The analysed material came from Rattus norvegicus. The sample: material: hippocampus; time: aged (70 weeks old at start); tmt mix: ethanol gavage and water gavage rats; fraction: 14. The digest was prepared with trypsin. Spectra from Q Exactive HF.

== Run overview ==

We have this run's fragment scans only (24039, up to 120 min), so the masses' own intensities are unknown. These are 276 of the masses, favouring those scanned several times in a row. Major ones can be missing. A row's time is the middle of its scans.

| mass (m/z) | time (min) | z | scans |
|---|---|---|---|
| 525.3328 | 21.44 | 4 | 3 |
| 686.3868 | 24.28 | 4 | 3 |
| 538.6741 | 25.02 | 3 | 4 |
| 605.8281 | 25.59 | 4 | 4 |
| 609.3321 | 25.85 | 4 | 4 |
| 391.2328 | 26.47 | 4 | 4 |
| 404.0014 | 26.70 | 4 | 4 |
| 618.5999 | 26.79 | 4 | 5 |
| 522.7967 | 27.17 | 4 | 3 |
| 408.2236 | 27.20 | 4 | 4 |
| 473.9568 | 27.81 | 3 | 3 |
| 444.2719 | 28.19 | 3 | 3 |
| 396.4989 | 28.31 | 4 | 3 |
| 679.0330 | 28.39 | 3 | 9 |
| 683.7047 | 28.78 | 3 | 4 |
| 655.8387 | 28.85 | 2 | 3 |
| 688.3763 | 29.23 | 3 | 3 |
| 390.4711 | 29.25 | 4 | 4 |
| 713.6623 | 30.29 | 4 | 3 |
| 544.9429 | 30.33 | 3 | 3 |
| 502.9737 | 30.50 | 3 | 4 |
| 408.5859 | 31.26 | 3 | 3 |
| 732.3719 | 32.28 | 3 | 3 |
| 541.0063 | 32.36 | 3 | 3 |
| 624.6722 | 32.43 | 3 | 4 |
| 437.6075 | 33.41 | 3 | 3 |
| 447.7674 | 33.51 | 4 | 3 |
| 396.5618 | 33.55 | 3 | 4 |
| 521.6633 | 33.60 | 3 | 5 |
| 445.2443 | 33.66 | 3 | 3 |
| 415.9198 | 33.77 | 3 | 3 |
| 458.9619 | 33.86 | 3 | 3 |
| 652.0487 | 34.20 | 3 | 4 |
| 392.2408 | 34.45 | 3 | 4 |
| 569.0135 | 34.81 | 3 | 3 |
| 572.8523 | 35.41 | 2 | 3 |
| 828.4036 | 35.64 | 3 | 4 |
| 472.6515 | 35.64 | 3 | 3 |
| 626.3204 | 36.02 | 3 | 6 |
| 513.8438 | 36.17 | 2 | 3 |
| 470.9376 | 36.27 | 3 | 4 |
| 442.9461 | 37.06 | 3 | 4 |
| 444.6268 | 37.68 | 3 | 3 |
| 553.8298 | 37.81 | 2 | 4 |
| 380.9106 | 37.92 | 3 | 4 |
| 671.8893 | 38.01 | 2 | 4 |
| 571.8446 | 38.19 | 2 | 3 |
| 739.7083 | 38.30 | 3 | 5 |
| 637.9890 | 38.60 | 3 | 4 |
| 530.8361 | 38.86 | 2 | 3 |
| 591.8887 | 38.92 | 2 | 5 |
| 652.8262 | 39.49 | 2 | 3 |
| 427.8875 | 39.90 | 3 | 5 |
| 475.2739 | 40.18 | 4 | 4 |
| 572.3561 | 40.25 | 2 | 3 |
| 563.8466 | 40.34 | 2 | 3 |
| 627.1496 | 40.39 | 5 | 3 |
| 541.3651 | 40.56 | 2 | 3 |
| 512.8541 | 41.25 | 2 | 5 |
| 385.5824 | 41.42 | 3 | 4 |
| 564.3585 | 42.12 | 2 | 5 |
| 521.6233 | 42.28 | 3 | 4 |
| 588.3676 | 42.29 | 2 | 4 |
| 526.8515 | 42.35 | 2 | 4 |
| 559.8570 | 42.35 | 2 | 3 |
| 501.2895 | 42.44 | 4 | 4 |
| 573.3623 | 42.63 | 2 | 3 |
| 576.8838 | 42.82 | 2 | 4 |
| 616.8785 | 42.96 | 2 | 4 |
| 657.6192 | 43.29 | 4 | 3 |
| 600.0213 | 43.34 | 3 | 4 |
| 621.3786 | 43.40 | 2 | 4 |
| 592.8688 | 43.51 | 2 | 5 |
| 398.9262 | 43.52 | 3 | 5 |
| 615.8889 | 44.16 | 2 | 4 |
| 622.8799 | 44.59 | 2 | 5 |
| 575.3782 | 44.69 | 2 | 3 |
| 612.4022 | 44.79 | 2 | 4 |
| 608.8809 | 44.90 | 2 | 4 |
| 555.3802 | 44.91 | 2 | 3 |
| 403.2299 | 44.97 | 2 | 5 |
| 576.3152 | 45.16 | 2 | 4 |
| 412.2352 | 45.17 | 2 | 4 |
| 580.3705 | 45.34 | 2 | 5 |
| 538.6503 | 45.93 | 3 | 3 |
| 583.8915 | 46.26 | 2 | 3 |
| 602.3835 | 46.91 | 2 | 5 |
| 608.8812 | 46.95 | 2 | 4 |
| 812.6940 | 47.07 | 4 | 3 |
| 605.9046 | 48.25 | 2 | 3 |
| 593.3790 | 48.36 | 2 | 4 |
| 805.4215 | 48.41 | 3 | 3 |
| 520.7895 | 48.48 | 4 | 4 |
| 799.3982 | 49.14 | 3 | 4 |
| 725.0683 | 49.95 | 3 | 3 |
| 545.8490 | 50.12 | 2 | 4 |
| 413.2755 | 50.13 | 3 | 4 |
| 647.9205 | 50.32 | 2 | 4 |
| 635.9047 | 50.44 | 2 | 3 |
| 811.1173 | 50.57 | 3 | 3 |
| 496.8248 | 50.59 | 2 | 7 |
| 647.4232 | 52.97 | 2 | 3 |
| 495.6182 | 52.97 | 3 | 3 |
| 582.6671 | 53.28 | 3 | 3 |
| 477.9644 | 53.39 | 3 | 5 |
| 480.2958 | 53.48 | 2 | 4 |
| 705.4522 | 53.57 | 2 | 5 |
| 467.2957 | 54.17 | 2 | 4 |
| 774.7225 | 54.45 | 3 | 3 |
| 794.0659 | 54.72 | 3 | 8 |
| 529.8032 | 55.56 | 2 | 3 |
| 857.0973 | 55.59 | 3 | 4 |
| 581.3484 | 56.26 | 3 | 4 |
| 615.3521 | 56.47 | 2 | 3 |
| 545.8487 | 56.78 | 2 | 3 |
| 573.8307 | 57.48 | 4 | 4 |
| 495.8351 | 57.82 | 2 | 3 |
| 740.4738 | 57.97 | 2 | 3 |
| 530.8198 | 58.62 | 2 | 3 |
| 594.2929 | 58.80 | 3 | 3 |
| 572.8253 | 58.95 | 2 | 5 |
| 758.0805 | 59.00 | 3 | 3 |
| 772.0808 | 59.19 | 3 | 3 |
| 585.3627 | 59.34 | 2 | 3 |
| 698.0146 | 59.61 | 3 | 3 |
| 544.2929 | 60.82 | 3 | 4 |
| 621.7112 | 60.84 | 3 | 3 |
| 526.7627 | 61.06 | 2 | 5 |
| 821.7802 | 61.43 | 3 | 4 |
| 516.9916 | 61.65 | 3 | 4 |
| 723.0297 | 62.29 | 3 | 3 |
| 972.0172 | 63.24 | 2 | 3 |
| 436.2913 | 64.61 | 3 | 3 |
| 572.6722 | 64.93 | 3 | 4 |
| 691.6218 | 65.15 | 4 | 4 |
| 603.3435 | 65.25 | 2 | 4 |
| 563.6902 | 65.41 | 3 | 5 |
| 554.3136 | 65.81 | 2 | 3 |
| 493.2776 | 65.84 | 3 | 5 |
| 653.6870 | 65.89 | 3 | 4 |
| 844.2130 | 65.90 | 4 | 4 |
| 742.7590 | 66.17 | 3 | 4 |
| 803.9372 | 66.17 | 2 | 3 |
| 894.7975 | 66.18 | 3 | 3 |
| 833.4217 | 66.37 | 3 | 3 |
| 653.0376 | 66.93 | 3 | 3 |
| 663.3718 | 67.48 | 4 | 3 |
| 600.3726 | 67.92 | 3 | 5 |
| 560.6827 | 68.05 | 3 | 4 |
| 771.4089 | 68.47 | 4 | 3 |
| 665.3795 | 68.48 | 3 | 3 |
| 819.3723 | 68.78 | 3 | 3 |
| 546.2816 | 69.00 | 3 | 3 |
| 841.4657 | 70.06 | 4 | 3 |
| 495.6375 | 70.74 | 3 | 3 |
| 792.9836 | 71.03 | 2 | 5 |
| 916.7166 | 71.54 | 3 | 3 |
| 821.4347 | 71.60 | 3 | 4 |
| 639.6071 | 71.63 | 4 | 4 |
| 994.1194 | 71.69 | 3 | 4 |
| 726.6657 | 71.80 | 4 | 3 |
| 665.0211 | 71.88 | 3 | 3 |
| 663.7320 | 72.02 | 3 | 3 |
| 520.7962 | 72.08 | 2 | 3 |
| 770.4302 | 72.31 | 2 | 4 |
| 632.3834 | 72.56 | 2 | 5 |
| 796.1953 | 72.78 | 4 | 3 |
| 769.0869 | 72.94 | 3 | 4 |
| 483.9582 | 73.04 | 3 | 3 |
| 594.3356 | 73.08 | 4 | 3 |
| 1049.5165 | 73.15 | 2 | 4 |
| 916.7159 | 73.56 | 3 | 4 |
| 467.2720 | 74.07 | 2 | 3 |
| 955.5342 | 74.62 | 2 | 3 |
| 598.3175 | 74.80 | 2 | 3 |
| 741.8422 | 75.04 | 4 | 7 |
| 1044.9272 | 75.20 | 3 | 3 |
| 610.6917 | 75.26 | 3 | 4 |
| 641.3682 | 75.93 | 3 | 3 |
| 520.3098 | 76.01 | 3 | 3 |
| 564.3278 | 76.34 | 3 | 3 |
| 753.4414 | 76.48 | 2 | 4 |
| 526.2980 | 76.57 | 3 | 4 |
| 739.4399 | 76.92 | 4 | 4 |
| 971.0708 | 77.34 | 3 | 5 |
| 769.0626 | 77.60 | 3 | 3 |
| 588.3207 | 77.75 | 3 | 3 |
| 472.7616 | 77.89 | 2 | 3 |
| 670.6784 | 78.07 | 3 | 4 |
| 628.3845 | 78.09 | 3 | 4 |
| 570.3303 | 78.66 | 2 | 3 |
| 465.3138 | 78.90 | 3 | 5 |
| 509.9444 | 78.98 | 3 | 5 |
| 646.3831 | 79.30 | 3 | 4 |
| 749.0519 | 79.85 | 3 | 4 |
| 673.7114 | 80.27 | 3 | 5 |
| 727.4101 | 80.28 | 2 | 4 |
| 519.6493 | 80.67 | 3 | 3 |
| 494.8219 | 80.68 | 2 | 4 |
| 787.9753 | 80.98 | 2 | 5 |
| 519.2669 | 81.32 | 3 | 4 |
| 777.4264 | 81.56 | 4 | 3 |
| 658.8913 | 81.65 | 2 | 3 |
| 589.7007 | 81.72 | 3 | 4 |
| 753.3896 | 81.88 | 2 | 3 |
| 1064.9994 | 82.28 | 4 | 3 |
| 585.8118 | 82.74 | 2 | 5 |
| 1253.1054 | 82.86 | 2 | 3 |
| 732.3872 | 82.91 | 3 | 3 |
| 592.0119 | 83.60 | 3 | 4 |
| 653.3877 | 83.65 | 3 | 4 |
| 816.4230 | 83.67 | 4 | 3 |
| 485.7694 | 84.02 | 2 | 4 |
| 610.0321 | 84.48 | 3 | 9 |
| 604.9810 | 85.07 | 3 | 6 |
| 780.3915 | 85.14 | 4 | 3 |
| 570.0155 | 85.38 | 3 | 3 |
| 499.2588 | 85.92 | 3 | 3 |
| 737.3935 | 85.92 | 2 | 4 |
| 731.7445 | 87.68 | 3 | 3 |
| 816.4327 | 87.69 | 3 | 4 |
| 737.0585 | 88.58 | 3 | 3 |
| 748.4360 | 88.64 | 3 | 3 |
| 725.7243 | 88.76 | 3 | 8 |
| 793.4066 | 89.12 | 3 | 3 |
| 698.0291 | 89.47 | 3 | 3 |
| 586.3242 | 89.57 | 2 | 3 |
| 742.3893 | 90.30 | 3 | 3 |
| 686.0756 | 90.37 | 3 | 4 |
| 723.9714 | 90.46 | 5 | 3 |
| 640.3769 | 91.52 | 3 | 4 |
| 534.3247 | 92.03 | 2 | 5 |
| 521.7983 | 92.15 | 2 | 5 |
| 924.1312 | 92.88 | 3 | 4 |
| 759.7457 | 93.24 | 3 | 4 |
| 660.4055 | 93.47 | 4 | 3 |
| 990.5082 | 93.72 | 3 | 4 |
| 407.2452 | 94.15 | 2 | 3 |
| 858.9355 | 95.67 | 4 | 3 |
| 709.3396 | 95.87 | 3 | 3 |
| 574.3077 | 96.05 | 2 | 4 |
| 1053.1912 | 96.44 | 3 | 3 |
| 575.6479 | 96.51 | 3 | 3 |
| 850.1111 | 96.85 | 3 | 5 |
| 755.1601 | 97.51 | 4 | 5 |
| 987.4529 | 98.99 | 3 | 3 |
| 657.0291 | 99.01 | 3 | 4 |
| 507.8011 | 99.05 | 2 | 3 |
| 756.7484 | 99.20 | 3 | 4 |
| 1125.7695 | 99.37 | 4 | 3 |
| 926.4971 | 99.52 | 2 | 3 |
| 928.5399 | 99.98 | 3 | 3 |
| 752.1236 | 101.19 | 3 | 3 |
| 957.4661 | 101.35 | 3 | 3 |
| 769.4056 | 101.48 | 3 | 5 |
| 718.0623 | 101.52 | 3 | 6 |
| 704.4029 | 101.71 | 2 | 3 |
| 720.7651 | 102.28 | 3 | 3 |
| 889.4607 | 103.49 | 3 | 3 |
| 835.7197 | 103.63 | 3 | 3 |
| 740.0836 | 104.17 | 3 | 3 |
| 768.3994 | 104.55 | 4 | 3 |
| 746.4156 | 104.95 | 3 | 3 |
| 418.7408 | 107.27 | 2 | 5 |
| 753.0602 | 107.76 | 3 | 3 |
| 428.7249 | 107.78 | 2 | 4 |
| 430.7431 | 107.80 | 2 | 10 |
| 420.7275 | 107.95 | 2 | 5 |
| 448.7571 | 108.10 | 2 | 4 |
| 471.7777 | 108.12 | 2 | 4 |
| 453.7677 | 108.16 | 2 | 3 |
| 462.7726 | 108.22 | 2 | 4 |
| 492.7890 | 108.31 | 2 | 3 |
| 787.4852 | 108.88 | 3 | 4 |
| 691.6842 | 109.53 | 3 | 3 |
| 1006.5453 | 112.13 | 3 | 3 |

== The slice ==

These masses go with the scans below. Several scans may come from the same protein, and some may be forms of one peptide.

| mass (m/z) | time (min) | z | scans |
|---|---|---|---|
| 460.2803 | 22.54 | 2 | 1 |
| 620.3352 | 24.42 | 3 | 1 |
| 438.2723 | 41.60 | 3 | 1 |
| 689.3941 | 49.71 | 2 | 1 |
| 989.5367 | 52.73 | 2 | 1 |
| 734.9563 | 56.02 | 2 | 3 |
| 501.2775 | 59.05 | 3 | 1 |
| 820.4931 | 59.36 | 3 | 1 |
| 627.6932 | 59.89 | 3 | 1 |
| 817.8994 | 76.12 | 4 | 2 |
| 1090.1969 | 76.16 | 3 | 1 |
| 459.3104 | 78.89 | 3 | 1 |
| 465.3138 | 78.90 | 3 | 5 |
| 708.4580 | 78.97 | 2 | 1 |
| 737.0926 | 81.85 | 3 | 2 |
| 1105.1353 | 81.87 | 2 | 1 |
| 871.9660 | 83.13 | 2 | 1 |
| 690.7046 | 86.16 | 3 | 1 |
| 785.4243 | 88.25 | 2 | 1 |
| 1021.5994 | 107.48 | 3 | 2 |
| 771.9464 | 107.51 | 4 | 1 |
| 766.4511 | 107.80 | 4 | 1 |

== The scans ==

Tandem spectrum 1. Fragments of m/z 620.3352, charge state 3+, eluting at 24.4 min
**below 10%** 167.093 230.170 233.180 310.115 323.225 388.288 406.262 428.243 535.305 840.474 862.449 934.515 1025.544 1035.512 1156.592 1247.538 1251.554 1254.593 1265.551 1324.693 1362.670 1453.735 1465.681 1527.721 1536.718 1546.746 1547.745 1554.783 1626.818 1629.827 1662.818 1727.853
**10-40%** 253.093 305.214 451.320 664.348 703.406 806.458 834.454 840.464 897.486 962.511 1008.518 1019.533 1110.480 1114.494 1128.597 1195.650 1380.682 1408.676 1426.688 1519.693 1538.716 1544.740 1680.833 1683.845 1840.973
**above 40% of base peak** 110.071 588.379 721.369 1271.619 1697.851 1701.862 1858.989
Ions assigned:
m/z 451.320: y1
m/z 588.379: y2
m/z 703.406: y3
m/z 840.464: y4
m/z 897.486: y5
m/z 1025.544: y6
m/z 1195.650: y8
m/z 1324.693: y9
m/z 1453.735: y10
m/z 406.262: b1
m/z 535.305: b2
m/z 664.348: b3
m/z 721.369: b4
m/z 834.454: b5
m/z 962.511: b6
m/z 1019.533: b7
m/z 1156.592: b8
m/z 1271.619: b9
m/z 1408.676: b10
m/z 1008.518: y6-NH3
m/z 1254.593: b9-NH3
m/z 806.458: a5
m/z 934.515: a6
m/z 1128.597: a8
m/z 1380.682: a10
m/z 1858.989: precursor
m/z 253.093: int HD
m/z 310.115: int GHD
m/z 110.071: imm(H)
m/z 305.214: tag ion
Match: (tmtpro)-TEEGLQGHDHK(tmtpro), probability 99%
Source protein: Complex I intermediate-associated protein 30, mitochondrial (Ndufaf1, A6HPG9)

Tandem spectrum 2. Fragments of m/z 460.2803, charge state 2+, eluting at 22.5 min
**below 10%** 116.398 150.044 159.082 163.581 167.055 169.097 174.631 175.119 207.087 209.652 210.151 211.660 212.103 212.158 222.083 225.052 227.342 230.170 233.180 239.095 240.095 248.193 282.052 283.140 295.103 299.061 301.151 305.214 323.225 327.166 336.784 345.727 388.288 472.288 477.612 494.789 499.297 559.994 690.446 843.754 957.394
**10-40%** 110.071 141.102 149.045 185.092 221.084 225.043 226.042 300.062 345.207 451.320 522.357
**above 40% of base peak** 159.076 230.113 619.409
Ions assigned:
m/z 451.320: y1
m/z 522.357: y2
m/z 619.409: y3
m/z 690.446: y4
m/z 345.727: y4(2+)
m/z 159.076: b2
m/z 230.113: b3
m/z 301.151: b4
m/z 212.103: b3-H2O
m/z 283.140: b4-H2O
m/z 141.102: int AP-CO
m/z 169.097: int AP
m/z 305.214: tag ion
Match: TGAAPAK(tmtpro), probability 95%
Source protein: Dihydrolipoyllysine-residue succinyltransferase component of 2-oxoglutarate dehydrogenase complex, mitochondrial (Dlst, Q01205)

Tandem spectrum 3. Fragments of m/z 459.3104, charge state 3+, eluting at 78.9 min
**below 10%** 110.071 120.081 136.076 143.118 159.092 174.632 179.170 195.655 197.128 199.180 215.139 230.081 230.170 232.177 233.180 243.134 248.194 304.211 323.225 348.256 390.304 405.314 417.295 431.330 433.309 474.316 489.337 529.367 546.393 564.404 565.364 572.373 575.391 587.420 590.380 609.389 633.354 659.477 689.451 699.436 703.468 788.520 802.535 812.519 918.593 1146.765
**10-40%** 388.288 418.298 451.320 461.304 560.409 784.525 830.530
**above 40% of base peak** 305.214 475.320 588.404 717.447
Ions assigned: nothing assigned
Match: no reliable match

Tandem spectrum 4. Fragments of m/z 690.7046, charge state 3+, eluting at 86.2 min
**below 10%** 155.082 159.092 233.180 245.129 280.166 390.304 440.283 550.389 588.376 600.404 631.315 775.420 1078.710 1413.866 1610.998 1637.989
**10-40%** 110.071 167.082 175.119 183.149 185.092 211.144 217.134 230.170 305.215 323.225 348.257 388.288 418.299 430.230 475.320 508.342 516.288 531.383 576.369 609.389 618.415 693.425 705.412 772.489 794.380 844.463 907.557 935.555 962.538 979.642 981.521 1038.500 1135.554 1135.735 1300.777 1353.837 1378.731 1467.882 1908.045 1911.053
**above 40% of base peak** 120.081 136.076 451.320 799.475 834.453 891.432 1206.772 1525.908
Ions assigned:
m/z 175.119: y1
m/z 516.288: y4
m/z 631.315: y5
m/z 794.380: y6
m/z 891.432: y7
m/z 1038.500: y8
m/z 1135.554: y9
m/z 418.299: b1
m/z 531.383: b2
m/z 618.415: b3
m/z 772.489: b5
m/z 935.555: b6
m/z 600.404: b3-H2O
m/z 390.304: a1
m/z 907.557: a6
m/z 120.081: imm(F)
m/z 136.076: imm(Y)
m/z 305.215: tag ion
Match: (tmtpro)-ILSPGYPFPYDNNLR, probability 99%
Source protein: CUB and sushi domain-containing protein 3 (Csmd3, A0A8I6A4X5)

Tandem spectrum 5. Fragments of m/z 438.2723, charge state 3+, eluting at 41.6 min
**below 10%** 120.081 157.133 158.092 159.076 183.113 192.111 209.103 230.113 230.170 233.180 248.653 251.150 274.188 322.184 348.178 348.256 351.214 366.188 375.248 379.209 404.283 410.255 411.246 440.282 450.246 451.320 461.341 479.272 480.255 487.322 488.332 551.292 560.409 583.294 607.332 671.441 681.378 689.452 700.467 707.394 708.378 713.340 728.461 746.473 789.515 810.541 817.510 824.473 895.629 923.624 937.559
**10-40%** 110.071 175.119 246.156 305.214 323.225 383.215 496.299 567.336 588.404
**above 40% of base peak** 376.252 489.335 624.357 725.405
Ions assigned:
m/z 175.119: y1
m/z 246.156: y2
m/z 383.215: y3
m/z 192.111: y3(2+)
m/z 496.299: y4
m/z 248.653: y4(2+)
m/z 567.336: y5
m/z 624.357: y6
m/z 725.405: y7
m/z 824.473: y8
m/z 937.559: y9
m/z 376.252: b1
m/z 489.335: b2
m/z 588.404: b3
m/z 689.452: b4
m/z 746.473: b5
m/z 817.510: b6
m/z 158.092: y1-NH3
m/z 366.188: y3-NH3
m/z 479.272: y4-NH3
m/z 607.332: y6-NH3
m/z 707.394: y7-H2O
m/z 708.378: y7-NH3
m/z 671.441: b4-H2O
m/z 728.461: b5-H2O
m/z 348.256: a1
m/z 461.341: a2
m/z 560.409: a3
m/z 789.515: a6
m/z 159.076: int TG
m/z 209.103: int HA
m/z 230.113: int TGA
m/z 251.150: int LH
m/z 379.209: int GALH
m/z 110.071: imm(H)
m/z 305.214: tag ion
Match: (tmtpro)-ALVTGALHAR, probability 99%
Source protein: RNA polymerase II-associated protein 1 (Rpap1, Q3T1I9)

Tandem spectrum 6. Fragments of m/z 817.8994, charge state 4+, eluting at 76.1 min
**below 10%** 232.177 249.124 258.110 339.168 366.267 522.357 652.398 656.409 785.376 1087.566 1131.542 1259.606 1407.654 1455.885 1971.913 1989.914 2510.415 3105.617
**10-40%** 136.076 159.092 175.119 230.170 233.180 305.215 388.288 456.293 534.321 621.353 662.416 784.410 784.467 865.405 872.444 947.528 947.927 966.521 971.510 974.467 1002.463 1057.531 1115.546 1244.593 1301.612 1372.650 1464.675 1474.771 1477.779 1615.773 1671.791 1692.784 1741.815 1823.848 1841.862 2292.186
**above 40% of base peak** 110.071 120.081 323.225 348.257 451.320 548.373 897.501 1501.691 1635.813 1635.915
Ions assigned:
m/z 175.119: y1
m/z 456.293: y4
m/z 656.409: y6
m/z 784.467: y8
m/z 947.528: y9
m/z 872.444: b5
m/z 971.510: b6
m/z 1131.542: b7
m/z 1407.654: b9
m/z 1464.675: b10
m/z 1692.784: b12
m/z 947.927: b14(2+)
m/z 110.071: imm(H)
m/z 120.081: imm(F)
m/z 136.076: imm(Y)
m/z 305.215: tag ion
Match: (tmtpro)-ETEAHVC(cam)FEGLDSDPTGTAYGASIPLAR, probability 90%
Source protein: Sulfite oxidase, mitochondrial (Suox, Q07116)

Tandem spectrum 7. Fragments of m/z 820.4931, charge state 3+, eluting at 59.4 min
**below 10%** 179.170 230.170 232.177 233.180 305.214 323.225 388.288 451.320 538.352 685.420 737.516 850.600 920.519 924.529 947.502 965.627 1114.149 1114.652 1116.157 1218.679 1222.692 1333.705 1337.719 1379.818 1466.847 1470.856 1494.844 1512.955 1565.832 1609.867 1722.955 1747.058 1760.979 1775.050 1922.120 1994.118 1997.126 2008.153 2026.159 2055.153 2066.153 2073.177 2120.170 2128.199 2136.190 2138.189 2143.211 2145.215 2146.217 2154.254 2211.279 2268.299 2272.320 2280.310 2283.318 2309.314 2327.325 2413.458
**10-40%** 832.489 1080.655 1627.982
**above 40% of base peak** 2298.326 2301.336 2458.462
Ions assigned:
m/z 451.320: y1
m/z 538.352: y2
m/z 685.420: y3
m/z 832.489: y4
m/z 1379.818: y6
m/z 1494.844: y7
m/z 1609.867: y8
m/z 1722.955: y9
m/z 737.516: b1
m/z 850.600: b2
m/z 965.627: b3
m/z 1080.655: b4
m/z 1512.955: b5
m/z 1627.982: b6
m/z 1775.050: b7
m/z 1922.120: b8
m/z 1747.058: a7
m/z 305.214: tag ion
Match: (tmtpro)-K(tmtpro)LDDK(tmtpro)DFFSK(tmtpro), probability 99%
Source protein: a variant or close relative of Copine-6 (Cpne6, A6KH05)

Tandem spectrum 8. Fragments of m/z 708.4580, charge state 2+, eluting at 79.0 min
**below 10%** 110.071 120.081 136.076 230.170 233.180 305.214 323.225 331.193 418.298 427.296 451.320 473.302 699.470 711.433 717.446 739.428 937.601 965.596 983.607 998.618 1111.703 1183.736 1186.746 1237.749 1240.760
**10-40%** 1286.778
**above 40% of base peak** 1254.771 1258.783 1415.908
Ions assigned:
m/z 451.320: y1
m/z 998.618: y6
m/z 418.298: b1
m/z 739.428: b4
m/z 965.596: b6
m/z 711.433: a4
m/z 937.601: a6
m/z 1415.908: precursor
m/z 305.214: tag ion
Match: (tmtpro)-IGIEIIK(tmtpro) + a sodium ion in place of a proton (+21.982 Da) (site open), probability 35%; else anything else, probability 65%
Source protein: 60 kDa heat shock protein, mitochondrial (Hspd1, P63039), if the peptide is right

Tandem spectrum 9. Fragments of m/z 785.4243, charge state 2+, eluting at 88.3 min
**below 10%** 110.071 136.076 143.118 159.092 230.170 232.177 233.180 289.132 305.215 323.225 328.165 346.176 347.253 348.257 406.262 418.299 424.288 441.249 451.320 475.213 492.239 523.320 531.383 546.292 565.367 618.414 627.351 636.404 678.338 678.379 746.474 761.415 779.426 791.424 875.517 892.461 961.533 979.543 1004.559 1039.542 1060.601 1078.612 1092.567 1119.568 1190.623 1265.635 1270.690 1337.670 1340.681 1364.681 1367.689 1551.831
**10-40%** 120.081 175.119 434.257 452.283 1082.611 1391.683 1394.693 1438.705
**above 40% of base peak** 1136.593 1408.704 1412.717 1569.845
Ions assigned:
m/z 175.119: y1
m/z 492.239: y3
m/z 678.338: y5
m/z 791.424: y6
m/z 1039.542: y8
m/z 1136.593: y9
m/z 434.257: b1
m/z 678.379: b3
m/z 779.426: b4
m/z 979.543: b6
m/z 1078.612: b7
m/z 289.132: y2-NH3
m/z 475.213: y3-NH3
m/z 1119.568: y9-NH3
m/z 761.415: b4-H2O
m/z 961.533: b6-H2O
m/z 1060.601: b7-H2O
m/z 406.262: a1
m/z 1569.845: precursor
m/z 328.165: int PFT-H2O
m/z 346.176: int PFT
m/z 546.292: int PFTIS
m/z 120.081: imm(F)
m/z 159.092: imm(W)
m/z 305.215: tag ion
Match: (tmtpro)-EPFTISVWMR, probability 99%
Source protein: Calsyntenin-1 (Clstn1, Q6Q0N0)

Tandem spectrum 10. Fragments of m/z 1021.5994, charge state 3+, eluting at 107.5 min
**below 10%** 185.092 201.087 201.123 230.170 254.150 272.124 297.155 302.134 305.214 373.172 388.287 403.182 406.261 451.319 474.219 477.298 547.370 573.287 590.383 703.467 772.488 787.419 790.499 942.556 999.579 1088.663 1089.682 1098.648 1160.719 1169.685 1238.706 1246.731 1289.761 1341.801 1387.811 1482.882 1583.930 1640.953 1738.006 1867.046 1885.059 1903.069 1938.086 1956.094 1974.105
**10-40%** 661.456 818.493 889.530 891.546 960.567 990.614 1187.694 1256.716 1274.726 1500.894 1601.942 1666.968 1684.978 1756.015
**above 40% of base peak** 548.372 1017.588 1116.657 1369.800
Ions assigned:
m/z 451.319: y1
m/z 548.372: y2
m/z 661.456: y3
m/z 790.499: y4
m/z 891.546: y5
m/z 990.614: y6
m/z 1089.682: y7
m/z 1160.719: y8
m/z 1289.761: y9
m/z 406.261: b1
m/z 477.298: b2
m/z 590.383: b3
m/z 703.467: b4
m/z 818.493: b5
m/z 889.530: b6
m/z 960.567: b7
m/z 1017.588: b8
m/z 1116.657: b9
m/z 1187.694: b10
m/z 1274.726: b11
m/z 1387.811: b12
m/z 1500.894: b13
m/z 1601.942: b14
m/z 1903.069: b17
m/z 1974.105: b18
m/z 772.488: y4-H2O
m/z 942.556: b7-H2O
m/z 999.579: b8-H2O
m/z 1098.648: b9-H2O
m/z 1169.685: b10-H2O
m/z 1256.716: b11-H2O
m/z 1369.800: b12-H2O
m/z 1482.882: b13-H2O
m/z 1583.930: b14-H2O
m/z 1684.978: b15-H2O
m/z 1756.015: b16-H2O
m/z 1885.059: b17-H2O
m/z 1956.094: b18-H2O
m/z 1088.663: a9
m/z 1246.731: a11
m/z 201.087: int AE
m/z 201.123: int SL
m/z 272.124: int AEA
m/z 302.134: int TAE
m/z 373.172: int TAEA
m/z 403.182: int TTAE
m/z 305.214: tag ion
Match: (tmtpro)-TALLDAAGVASLLTTAEAVVTEIPK(tmtpro), probability 99%
Source protein: 60 kDa heat shock protein, mitochondrial (Hspd1, P63039)

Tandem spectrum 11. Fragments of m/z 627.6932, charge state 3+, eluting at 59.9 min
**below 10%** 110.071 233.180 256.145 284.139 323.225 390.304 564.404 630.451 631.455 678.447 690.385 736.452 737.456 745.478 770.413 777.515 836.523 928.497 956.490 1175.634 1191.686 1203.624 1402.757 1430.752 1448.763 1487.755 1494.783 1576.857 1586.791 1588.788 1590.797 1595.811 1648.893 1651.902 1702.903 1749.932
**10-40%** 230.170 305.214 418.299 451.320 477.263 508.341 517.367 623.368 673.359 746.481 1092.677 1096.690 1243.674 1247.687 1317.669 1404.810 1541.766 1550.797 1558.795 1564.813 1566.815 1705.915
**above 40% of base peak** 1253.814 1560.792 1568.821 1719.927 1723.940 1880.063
Ions assigned:
m/z 451.320: y1
m/z 564.404: y2
m/z 678.447: y3
m/z 777.515: y4
m/z 1191.686: y7
m/z 1404.810: y9
m/z 477.263: b2
m/z 690.385: b4
m/z 1203.624: b8
m/z 1317.669: b9
m/z 1430.752: b10
m/z 673.359: b4-NH3
m/z 770.413: b5-NH3
m/z 956.490: b6-NH3
m/z 1175.634: a8
m/z 1402.757: a10
m/z 305.214: tag ion
Match: (tmtpro)-GDGRPWMVNIK(tmtpro), probability 90%
Source protein: Complex I intermediate-associated protein 30, mitochondrial (Ndufaf1, A6HPG9)

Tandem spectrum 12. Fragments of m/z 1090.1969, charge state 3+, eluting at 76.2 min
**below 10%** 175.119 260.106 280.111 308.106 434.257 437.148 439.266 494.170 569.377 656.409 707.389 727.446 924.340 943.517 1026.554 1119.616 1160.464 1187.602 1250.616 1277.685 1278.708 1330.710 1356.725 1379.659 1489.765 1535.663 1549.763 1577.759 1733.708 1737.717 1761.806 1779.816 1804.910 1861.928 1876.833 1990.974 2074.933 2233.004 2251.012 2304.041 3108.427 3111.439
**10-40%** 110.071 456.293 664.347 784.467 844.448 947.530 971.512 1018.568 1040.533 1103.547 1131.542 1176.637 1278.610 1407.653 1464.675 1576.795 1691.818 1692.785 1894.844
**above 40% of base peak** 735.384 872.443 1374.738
The same neutral mass as scan 6, in a different charge state and at about the same time. Shared peaks include scan 6's b9, b10, b12, y1, y4, y6, y8 and y9.
Ions assigned:
m/z 175.119: y1
m/z 456.293: y4
m/z 569.377: y5
m/z 656.409: y6
m/z 727.446: y7
m/z 784.467: y8
m/z 947.530: y9
m/z 1018.568: y10
m/z 1119.616: y11
m/z 1176.637: y12
m/z 1277.685: y13
m/z 1374.738: y14
m/z 1489.765: y15
m/z 1576.795: y16
m/z 1691.818: y17
m/z 1804.910: y18
m/z 1861.928: y19
m/z 1990.974: y20
m/z 434.257: b1
m/z 664.347: b3
m/z 735.384: b4
m/z 872.443: b5
m/z 971.512: b6
m/z 1131.542: b7
m/z 1278.610: b8
m/z 1407.653: b9
m/z 1464.675: b10
m/z 1577.759: b11
m/z 1692.785: b12
m/z 1779.816: b13
m/z 1894.844: b14
m/z 2251.012: b18
m/z 439.266: y4-NH3
m/z 1356.725: y14-H2O
m/z 1761.806: b13-H2O
m/z 1876.833: b14-H2O
m/z 2074.933: b16-H2O
m/z 2233.004: b18-H2O
m/z 2304.041: b19-H2O
m/z 707.389: a4
m/z 844.448: a5
m/z 943.517: a6
m/z 1103.547: a7
m/z 1250.616: a8
m/z 1379.659: a9
m/z 1549.763: a11
m/z 260.106: int VC(cam)
m/z 280.111: int C(cam)F-CO
m/z 308.106: int C(cam)F
m/z 437.148: int C(cam)FE
m/z 494.170: int C(cam)FEG
m/z 110.071: imm(H)
Match: (tmtpro)-ETEAHVC(cam)FEGLDSDPTGTAYGASIPLAR, probability 99%
Source protein: Sulfite oxidase, mitochondrial (Suox, Q07116)

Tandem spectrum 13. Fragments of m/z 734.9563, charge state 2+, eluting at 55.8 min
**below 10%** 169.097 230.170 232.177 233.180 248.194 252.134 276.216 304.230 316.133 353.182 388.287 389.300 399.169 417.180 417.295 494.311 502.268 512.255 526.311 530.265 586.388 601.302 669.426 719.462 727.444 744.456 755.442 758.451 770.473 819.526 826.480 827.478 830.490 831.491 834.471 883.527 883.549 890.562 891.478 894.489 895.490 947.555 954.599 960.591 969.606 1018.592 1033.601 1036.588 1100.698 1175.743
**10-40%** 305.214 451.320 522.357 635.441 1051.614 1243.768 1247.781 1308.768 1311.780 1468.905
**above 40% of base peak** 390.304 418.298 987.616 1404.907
Ions assigned:
m/z 451.320: y1
m/z 522.357: y2
m/z 635.441: y3
m/z 883.527: y5
m/z 1051.614: y7
m/z 526.311: y7(2+)
m/z 418.298: b1
m/z 586.388: b3
m/z 834.471: b5
m/z 947.555: b6
m/z 1018.592: b7
m/z 719.462: y4-NH3
m/z 819.526: y5-CH4SO
m/z 890.562: y6-CH4SO
m/z 987.616: y7-CH4SO
m/z 1033.601: y7-H2O
m/z 494.311: y7-CH4SO(2+)
m/z 669.426: b4-CH4SO
m/z 770.473: b5-CH4SO
m/z 954.599: b7-CH4SO
m/z 390.304: a1
m/z 1468.905: precursor
m/z 316.133: int PAM(ox)
m/z 417.180: int PAM(ox)T
m/z 530.265: int PAM(ox)TI
m/z 601.302: int PAM(ox)TIA
m/z 305.214: tag ion
Match: (tmtpro)-IPAM(ox)TIAK(tmtpro), probability 99%
Source protein: 60 kDa heat shock protein, mitochondrial (Hspd1, P63039)

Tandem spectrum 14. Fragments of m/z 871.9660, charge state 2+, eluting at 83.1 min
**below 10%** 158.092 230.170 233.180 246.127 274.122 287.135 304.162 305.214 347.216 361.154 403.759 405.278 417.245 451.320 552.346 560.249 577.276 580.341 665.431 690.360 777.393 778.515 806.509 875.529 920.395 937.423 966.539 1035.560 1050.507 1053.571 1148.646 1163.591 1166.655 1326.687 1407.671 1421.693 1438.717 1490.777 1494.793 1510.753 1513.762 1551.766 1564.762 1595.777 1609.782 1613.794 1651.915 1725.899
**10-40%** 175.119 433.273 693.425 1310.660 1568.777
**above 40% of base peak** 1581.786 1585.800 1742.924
Ions assigned:
m/z 175.119: y1
m/z 304.162: y2
m/z 417.245: y3
m/z 577.276: y4
m/z 690.360: y5
m/z 777.393: y6
m/z 937.423: y7
m/z 1050.507: y8
m/z 1163.591: y9
m/z 1310.660: y10
m/z 433.273: b1
m/z 580.341: b2
m/z 693.425: b3
m/z 806.509: b4
m/z 966.539: b5
m/z 1053.571: b6
m/z 1166.655: b7
m/z 1326.687: b8
m/z 158.092: y1-NH3
m/z 287.135: y2-NH3
m/z 560.249: y4-NH3
m/z 920.395: y7-NH3
m/z 1035.560: b6-H2O
m/z 1148.646: b7-H2O
m/z 405.278: a1
m/z 552.346: a2
m/z 665.431: a3
m/z 778.515: a4
m/z 1742.924: precursor
m/z 361.154: int IC(cam)S
m/z 305.214: tag ion
Match: (tmtpro)-QFLIC(cam)SIC(cam)LER, probability 99%
Source protein: Tripartite motif-containing protein 2 (Trim2, D3ZQG6)

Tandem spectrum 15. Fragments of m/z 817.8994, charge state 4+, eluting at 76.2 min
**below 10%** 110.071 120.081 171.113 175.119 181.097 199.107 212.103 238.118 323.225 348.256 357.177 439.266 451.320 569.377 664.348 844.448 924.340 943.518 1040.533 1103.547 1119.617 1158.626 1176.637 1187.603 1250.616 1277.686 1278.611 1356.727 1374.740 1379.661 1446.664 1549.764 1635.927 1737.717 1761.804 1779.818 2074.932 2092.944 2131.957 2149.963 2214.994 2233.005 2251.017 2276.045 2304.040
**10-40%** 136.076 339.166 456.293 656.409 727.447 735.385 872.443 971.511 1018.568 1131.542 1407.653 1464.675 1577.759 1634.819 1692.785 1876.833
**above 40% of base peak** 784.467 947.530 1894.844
The same precursor as scan 6 and at about the same time. Recurring here: that scan's b9, b10, b12, y1, y4, y6, y8 and y9.
Ions assigned:
m/z 175.119: y1
m/z 456.293: y4
m/z 569.377: y5
m/z 656.409: y6
m/z 727.447: y7
m/z 784.467: y8
m/z 947.530: y9
m/z 1018.568: y10
m/z 1119.617: y11
m/z 1176.637: y12
m/z 1277.686: y13
m/z 1374.740: y14
m/z 664.348: b3
m/z 735.385: b4
m/z 872.443: b5
m/z 971.511: b6
m/z 1131.542: b7
m/z 1278.611: b8
m/z 1407.653: b9
m/z 1464.675: b10
m/z 1577.759: b11
m/z 1692.785: b12
m/z 1779.818: b13
m/z 1894.844: b14
m/z 2092.944: b16
m/z 2149.963: b17
m/z 2251.017: b18
m/z 439.266: y4-NH3
m/z 1158.626: y12-H2O
m/z 1356.727: y14-H2O
m/z 1446.664: b10-H2O
m/z 1761.804: b13-H2O
m/z 1876.833: b14-H2O
m/z 2074.932: b16-H2O
m/z 2131.957: b17-H2O
m/z 2233.005: b18-H2O
m/z 2304.040: b19-H2O
m/z 844.448: a5
m/z 943.518: a6
m/z 1103.547: a7
m/z 1250.616: a8
m/z 1379.661: a9
m/z 1549.764: a11
m/z 171.113: int GL
m/z 181.097: int PT-H2O
m/z 199.107: int PT
m/z 357.177: int PTGT
m/z 110.071: imm(H)
m/z 120.081: imm(F)
m/z 136.076: imm(Y)
Match: (tmtpro)-ETEAHVC(cam)FEGLDSDPTGTAYGASIPLAR, probability 99%
Source protein: Sulfite oxidase, mitochondrial (Suox, Q07116)

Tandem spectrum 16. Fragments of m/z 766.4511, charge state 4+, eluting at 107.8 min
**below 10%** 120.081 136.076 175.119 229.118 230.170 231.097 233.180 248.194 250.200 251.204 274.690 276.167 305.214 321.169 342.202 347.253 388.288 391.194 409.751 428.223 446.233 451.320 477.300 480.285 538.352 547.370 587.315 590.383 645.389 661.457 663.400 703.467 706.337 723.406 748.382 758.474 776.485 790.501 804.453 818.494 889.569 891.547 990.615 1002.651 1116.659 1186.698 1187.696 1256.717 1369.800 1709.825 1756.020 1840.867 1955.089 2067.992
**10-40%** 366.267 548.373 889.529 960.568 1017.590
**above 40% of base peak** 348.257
The same neutral mass as scan 10, at another charge and at about the same time. Recurring here: that scan's b9, b10, y1, y2, y3, y4, y5 and y6.
Ions assigned:
m/z 451.320: y1
m/z 548.373: y2
m/z 274.690: y2(2+)
m/z 661.457: y3
m/z 790.501: y4
m/z 891.547: y5
m/z 990.615: y6
m/z 645.389: y9(2+)
m/z 477.300: b2
m/z 590.383: b3
m/z 703.467: b4
m/z 818.494: b5
m/z 889.529: b6
m/z 960.568: b7
m/z 1017.590: b8
m/z 1116.659: b9
m/z 1187.696: b10
m/z 1256.717: b11-H2O
m/z 1369.800: b12-H2O
m/z 1756.020: b16-H2O
m/z 342.202: int LLD
m/z 305.214: tag ion
Match: (tmtpro)-TALLDAAGVASLLTTAEAVVTEIPK(tmtpro), probability 99%
Source protein: 60 kDa heat shock protein, mitochondrial (Hspd1, P63039)

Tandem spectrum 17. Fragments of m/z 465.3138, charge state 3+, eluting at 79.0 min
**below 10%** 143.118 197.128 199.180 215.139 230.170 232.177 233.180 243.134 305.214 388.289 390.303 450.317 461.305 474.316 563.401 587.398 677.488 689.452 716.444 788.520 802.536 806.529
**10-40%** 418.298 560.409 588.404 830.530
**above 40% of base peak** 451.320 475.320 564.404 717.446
Ions assigned:
m/z 451.320: y1
m/z 564.404: y2
m/z 677.488: y3
m/z 806.529: y4
m/z 418.298: b1
m/z 475.320: b2
m/z 588.404: b3
m/z 717.446: b4
m/z 830.530: b5
m/z 788.520: y4-H2O
m/z 390.303: a1
m/z 560.409: a3
m/z 689.452: a4
m/z 802.536: a5
m/z 215.139: int IE-CO
m/z 243.134: int IE
m/z 305.214: tag ion
Match: (tmtpro)-IGIEIIK(tmtpro), probability 99%
Source protein: 60 kDa heat shock protein, mitochondrial (Hspd1, P63039)

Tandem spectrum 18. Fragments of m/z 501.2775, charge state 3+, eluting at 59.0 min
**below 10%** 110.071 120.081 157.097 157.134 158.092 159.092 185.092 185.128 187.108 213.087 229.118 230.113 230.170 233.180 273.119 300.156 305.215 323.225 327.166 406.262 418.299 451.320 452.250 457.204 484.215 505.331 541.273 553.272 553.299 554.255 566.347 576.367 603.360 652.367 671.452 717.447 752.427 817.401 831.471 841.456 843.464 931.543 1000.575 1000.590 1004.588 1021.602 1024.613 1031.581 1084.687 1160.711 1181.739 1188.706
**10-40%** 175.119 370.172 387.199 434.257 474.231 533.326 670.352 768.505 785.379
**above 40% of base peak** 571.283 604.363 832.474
Ions assigned:
m/z 175.119: y1
m/z 387.199: y3
m/z 474.231: y4
m/z 571.283: y5
m/z 670.352: y6
m/z 785.379: y7
m/z 434.257: b1
m/z 533.326: b2
m/z 604.363: b3
m/z 717.447: b4
m/z 832.474: b5
m/z 931.543: b6
m/z 158.092: y1-NH3
m/z 273.119: y2-NH3
m/z 370.172: y3-NH3
m/z 457.204: y4-NH3
m/z 553.272: y5-H2O
m/z 554.255: y5-NH3
m/z 327.166: y6-NH3(2+)
m/z 406.262: a1
m/z 505.331: a2
m/z 576.367: a3
m/z 157.097: int PS-CO
m/z 157.134: int AL-CO
m/z 185.092: int PS
m/z 185.128: int AL
m/z 213.087: int PD
m/z 229.118: int LD
m/z 300.156: int ALD
m/z 305.215: tag ion
Match: (tmtpro)-EVALDVPSPDR, probability 99%
Source protein: Complex I intermediate-associated protein 30, mitochondrial (Ndufaf1, A6HPG9)

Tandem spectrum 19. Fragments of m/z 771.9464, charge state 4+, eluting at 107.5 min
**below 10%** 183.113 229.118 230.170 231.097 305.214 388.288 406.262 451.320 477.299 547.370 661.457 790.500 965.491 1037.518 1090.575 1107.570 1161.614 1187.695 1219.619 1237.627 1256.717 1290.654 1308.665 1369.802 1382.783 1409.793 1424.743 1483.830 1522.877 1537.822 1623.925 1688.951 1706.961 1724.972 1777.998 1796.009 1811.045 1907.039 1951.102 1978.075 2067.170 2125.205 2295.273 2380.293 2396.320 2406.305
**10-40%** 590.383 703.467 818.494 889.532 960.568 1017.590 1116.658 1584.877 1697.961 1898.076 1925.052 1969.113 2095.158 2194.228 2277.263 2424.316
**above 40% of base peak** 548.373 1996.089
Against scan 10, the neutral mass is about 21.98 Da heavier. Shared peaks include scan 10's b7, b8, b9, b10, y1, y2, y3 and y4. Moved by the same mass: scan 10's b17 to 1925.052, b18 to 1996.089.
Ions assigned:
m/z 451.320: y1
m/z 548.373: y2
m/z 661.457: y3
m/z 790.500: y4
m/z 1382.783: y10
m/z 1483.830: y11
m/z 1584.877: y12
m/z 1697.961: y13
m/z 1811.045: y14
m/z 1898.076: y15
m/z 1969.113: y16
m/z 2125.205: y18
m/z 406.262: b1
m/z 477.299: b2
m/z 590.383: b3
m/z 703.467: b4
m/z 818.494: b5
m/z 889.532: b6
m/z 960.568: b7
m/z 1017.590: b8
m/z 1116.658: b9
m/z 1187.695: b10
m/z 1925.052: b17
m/z 1996.089: b18
m/z 2095.158: b19
m/z 2194.228: b20
m/z 2295.273: b21
m/z 2424.316: b22
m/z 1951.102: y16-H2O
m/z 1256.717: b11-H2O
m/z 1369.802: b12-H2O
m/z 1907.039: b17-H2O
m/z 1978.075: b18-H2O
m/z 2277.263: b21-H2O
m/z 2406.305: b22-H2O
m/z 2067.170: a19
m/z 2396.320: a22
m/z 229.118: int LD
m/z 231.097: int TE
m/z 305.214: tag ion
Match: (tmtpro)-TALLDAAGVASLLTTAEAVVTEIPK(tmtpro) with a sodium ion in place of a proton (+21.982 Da); the site is not settled, probability 90%
Source protein: 60 kDa heat shock protein, mitochondrial (Hspd1, P63039)

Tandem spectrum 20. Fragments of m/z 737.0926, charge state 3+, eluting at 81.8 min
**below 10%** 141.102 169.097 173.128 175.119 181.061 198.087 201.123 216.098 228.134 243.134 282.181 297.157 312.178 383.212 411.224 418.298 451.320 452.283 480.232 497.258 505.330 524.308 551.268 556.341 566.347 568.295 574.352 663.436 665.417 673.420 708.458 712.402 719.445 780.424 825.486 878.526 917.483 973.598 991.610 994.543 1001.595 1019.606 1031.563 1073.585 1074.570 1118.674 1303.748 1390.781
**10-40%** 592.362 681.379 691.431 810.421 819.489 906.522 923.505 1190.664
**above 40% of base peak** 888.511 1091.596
Ions assigned:
m/z 175.119: y1
m/z 312.178: y2
m/z 383.212: y3
m/z 497.258: y4
m/z 568.295: y5
m/z 681.379: y6
m/z 810.421: y7
m/z 923.505: y8
m/z 994.543: y9
m/z 1091.596: y10
m/z 1190.664: y11
m/z 1303.748: y12
m/z 1390.781: y13
m/z 418.298: b1
m/z 505.330: b2
m/z 592.362: b3
m/z 691.431: b4
m/z 819.489: b5
m/z 906.522: b6
m/z 1019.606: b7
m/z 1118.674: b8
m/z 480.232: y4-NH3
m/z 551.268: y5-NH3
m/z 1073.585: y10-H2O
m/z 1074.570: y10-NH3
m/z 574.352: b3-H2O
m/z 673.420: b4-H2O
m/z 888.511: b6-H2O
m/z 1001.595: b7-H2O
m/z 663.436: a4
m/z 878.526: a6
m/z 991.610: a7
m/z 141.102: int PA-CO
m/z 169.097: int PA
m/z 173.128: int SI-CO
m/z 198.087: int QS-H2O
m/z 201.123: int SI
m/z 216.098: int QS
m/z 228.134: int VQ
m/z 243.134: int LE
m/z 282.181: int PAL
m/z 411.224: int PALE
m/z 524.308: int PALEI
Match: (tmtpro)-ISSVQSIVPALEIANAHR, probability 99%
Source protein: 60 kDa heat shock protein, mitochondrial (Hspd1, P63039)

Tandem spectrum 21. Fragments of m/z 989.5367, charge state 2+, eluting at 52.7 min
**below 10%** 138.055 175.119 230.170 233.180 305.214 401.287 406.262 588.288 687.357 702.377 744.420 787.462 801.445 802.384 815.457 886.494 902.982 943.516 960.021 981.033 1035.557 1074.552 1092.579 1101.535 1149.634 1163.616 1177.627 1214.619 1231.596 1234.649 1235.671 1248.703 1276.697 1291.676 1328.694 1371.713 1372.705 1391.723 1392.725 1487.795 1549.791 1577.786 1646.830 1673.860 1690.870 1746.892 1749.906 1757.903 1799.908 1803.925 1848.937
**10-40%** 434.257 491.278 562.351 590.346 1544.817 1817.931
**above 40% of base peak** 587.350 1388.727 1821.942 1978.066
Ions assigned:
m/z 175.119: y1
m/z 401.287: y3
m/z 587.350: y5
m/z 702.377: y6
m/z 801.445: y7
m/z 1035.557: y9
m/z 1092.579: y10
m/z 1163.616: y11
m/z 1234.649: y12
m/z 1291.676: y13
m/z 1388.727: y14
m/z 1487.795: y15
m/z 1544.817: y16
m/z 434.257: b1
m/z 491.278: b2
m/z 590.346: b3
m/z 744.420: b5
m/z 815.457: b6
m/z 886.494: b7
m/z 943.516: b8
m/z 1177.627: b10
m/z 1276.697: b11
m/z 1391.723: b12
m/z 1577.786: b14
m/z 1690.870: b15
m/z 1371.713: y14-NH3
m/z 687.357: b12-H2O(2+)
m/z 406.262: a1
m/z 562.351: a3
m/z 787.462: a6
m/z 1149.634: a10
m/z 1248.703: a11
m/z 1549.791: a14
m/z 1978.066: precursor
m/z 305.214: tag ion
m/z 1372.705: y14-NH3 iso1
Match: (tmtpro)-EGVPGAAGPHVDGELLR, probability 99%
Source protein: GRIP1-associated protein 1 (Gripap1, Q9JHZ4)

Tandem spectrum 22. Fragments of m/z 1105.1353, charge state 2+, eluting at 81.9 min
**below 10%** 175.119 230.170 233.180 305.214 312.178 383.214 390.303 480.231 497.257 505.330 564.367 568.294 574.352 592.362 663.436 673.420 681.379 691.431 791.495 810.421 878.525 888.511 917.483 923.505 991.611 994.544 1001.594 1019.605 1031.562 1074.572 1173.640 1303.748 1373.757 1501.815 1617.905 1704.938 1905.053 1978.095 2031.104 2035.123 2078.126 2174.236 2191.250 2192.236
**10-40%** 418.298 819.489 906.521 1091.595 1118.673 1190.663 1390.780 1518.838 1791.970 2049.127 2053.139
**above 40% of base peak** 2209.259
Same neutral mass as scan 20, at another charge and at about the same time. Recurring here: scan 20's y6, y7, y8, y9, y10, y11, y12 and y13.
Ions assigned:
m/z 175.119: y1
m/z 312.178: y2
m/z 383.214: y3
m/z 497.257: y4
m/z 568.294: y5
m/z 681.379: y6
m/z 810.421: y7
m/z 923.505: y8
m/z 994.544: y9
m/z 1091.595: y10
m/z 1190.663: y11
m/z 1303.748: y12
m/z 1390.780: y13
m/z 1518.838: y14
m/z 1617.905: y15
m/z 1704.938: y16
m/z 1791.970: y17
m/z 418.298: b1
m/z 505.330: b2
m/z 592.362: b3
m/z 691.431: b4
m/z 819.489: b5
m/z 906.521: b6
m/z 1019.605: b7
m/z 1118.673: b8
m/z 480.231: y4-NH3
m/z 1074.572: y10-NH3
m/z 1173.640: y11-NH3
m/z 1373.757: y13-NH3
m/z 1501.815: y14-NH3
m/z 574.352: b3-H2O
m/z 673.420: b4-H2O
m/z 888.511: b6-H2O
m/z 1001.594: b7-H2O
m/z 390.303: a1
m/z 564.367: a3
m/z 663.436: a4
m/z 791.495: a5
m/z 878.525: a6
m/z 991.611: a7
m/z 2209.259: precursor
m/z 305.214: tag ion
Match: (tmtpro)-ISSVQSIVPALEIANAHR, probability 99%
Source protein: 60 kDa heat shock protein, mitochondrial (Hspd1, P63039)

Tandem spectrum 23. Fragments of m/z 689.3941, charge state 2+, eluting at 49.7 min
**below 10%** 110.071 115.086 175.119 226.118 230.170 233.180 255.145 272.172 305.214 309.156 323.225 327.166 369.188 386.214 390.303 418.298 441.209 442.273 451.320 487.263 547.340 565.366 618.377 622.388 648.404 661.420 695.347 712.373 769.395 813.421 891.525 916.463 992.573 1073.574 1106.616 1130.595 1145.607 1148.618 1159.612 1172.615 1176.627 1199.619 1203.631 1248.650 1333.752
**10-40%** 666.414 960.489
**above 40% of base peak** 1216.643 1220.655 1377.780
Ions assigned:
m/z 175.119: y1
m/z 272.172: y2
m/z 386.214: y3
m/z 487.263: y4
m/z 712.373: y6
m/z 813.421: y7
m/z 960.489: y8
m/z 418.298: b1
m/z 565.366: b2
m/z 666.414: b3
m/z 891.525: b5
m/z 992.573: b6
m/z 1106.616: b7
m/z 255.145: y2-NH3
m/z 369.188: y3-NH3
m/z 695.347: y6-NH3
m/z 648.404: b3-H2O
m/z 390.303: a1
m/z 1377.780: precursor
m/z 309.156: int TPQ-H2O
m/z 327.166: int TPQ
m/z 441.209: int PQTN
m/z 305.214: tag ion
Match: (tmtpro)-IFTPQTNPR, probability 99%
Source protein: Plasminogen (Plg, Q01177)

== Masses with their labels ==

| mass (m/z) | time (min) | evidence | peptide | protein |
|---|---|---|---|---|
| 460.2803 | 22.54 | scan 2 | TGAAPAK(tmtpro) | Dlst |
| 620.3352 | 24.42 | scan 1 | (tmtpro)-TEEGLQGHDHK(tmtpro) | Ndufaf1 |
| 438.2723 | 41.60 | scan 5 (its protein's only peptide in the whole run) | (tmtpro)-ALVTGALHAR | Rpap1 (rests on one peptide) |
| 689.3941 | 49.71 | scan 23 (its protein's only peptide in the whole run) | (tmtpro)-IFTPQTNPR | Plg (rests on one peptide) |
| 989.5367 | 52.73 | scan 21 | (tmtpro)-EGVPGAAGPHVDGELLR | Gripap1 |
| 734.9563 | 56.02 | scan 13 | (tmtpro)-IPAM(ox)TIAK(tmtpro) | Hspd1 |
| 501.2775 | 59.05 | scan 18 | (tmtpro)-EVALDVPSPDR | Ndufaf1 |
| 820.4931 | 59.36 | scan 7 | (tmtpro)-K(tmtpro)LDDK(tmtpro)DFFSK(tmtpro) | a variant or close relative of Cpne6 |
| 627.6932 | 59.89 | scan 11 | (tmtpro)-GDGRPWMVNIK(tmtpro) | Ndufaf1 |
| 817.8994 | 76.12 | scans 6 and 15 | (tmtpro)-ETEAHVC(cam)FEGLDSDPTGTAYGASIPLAR | Suox |
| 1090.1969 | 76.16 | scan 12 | (tmtpro)-ETEAHVC(cam)FEGLDSDPTGTAYGASIPLAR | Suox |
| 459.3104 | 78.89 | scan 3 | unknown | - |
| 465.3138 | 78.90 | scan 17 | (tmtpro)-IGIEIIK(tmtpro) | Hspd1 |
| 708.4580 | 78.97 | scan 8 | (tmtpro)-IGIEIIK(tmtpro), carrying a sodium ion in place of a proton (+21.982 Da) at an undetermined site (only a guess) | Hspd1, if the peptide is right |
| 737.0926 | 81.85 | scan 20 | (tmtpro)-ISSVQSIVPALEIANAHR | Hspd1 |
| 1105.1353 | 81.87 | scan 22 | (tmtpro)-ISSVQSIVPALEIANAHR | Hspd1 |
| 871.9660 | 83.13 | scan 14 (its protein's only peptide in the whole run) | (tmtpro)-QFLIC(cam)SIC(cam)LER | Trim2 (rests on one peptide) |
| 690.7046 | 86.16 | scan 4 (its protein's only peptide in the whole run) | (tmtpro)-ILSPGYPFPYDNNLR | Csmd3 (rests on one peptide) |
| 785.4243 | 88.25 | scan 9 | (tmtpro)-EPFTISVWMR | Clstn1 |
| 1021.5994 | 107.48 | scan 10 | (tmtpro)-TALLDAAGVASLLTTAEAVVTEIPK(tmtpro) | Hspd1 |
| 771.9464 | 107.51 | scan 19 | (tmtpro)-TALLDAAGVASLLTTAEAVVTEIPK(tmtpro) with a sodium ion in place of a proton (+21.982 Da) (unlocalised) | Hspd1 |
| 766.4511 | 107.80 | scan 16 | (tmtpro)-TALLDAAGVASLLTTAEAVVTEIPK(tmtpro) | Hspd1 |

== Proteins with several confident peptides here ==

- Scans 1, 11 and 18: 3 peptides of Complex I intermediate-associated protein 30, mitochondrial (Ndufaf1, A6HPG9). These scans cover residues 56-77 and 215-225 of its 328 residues.
- Scans 10, 13, 16, 17, 19, 20 and 22: 4 peptides of 60 kDa heat shock protein, mitochondrial (Hspd1, P63039). These scans cover residues 251-268, 463-469, 474-481 and 527-551 of its 573 residues. Scan 8 may belong here too.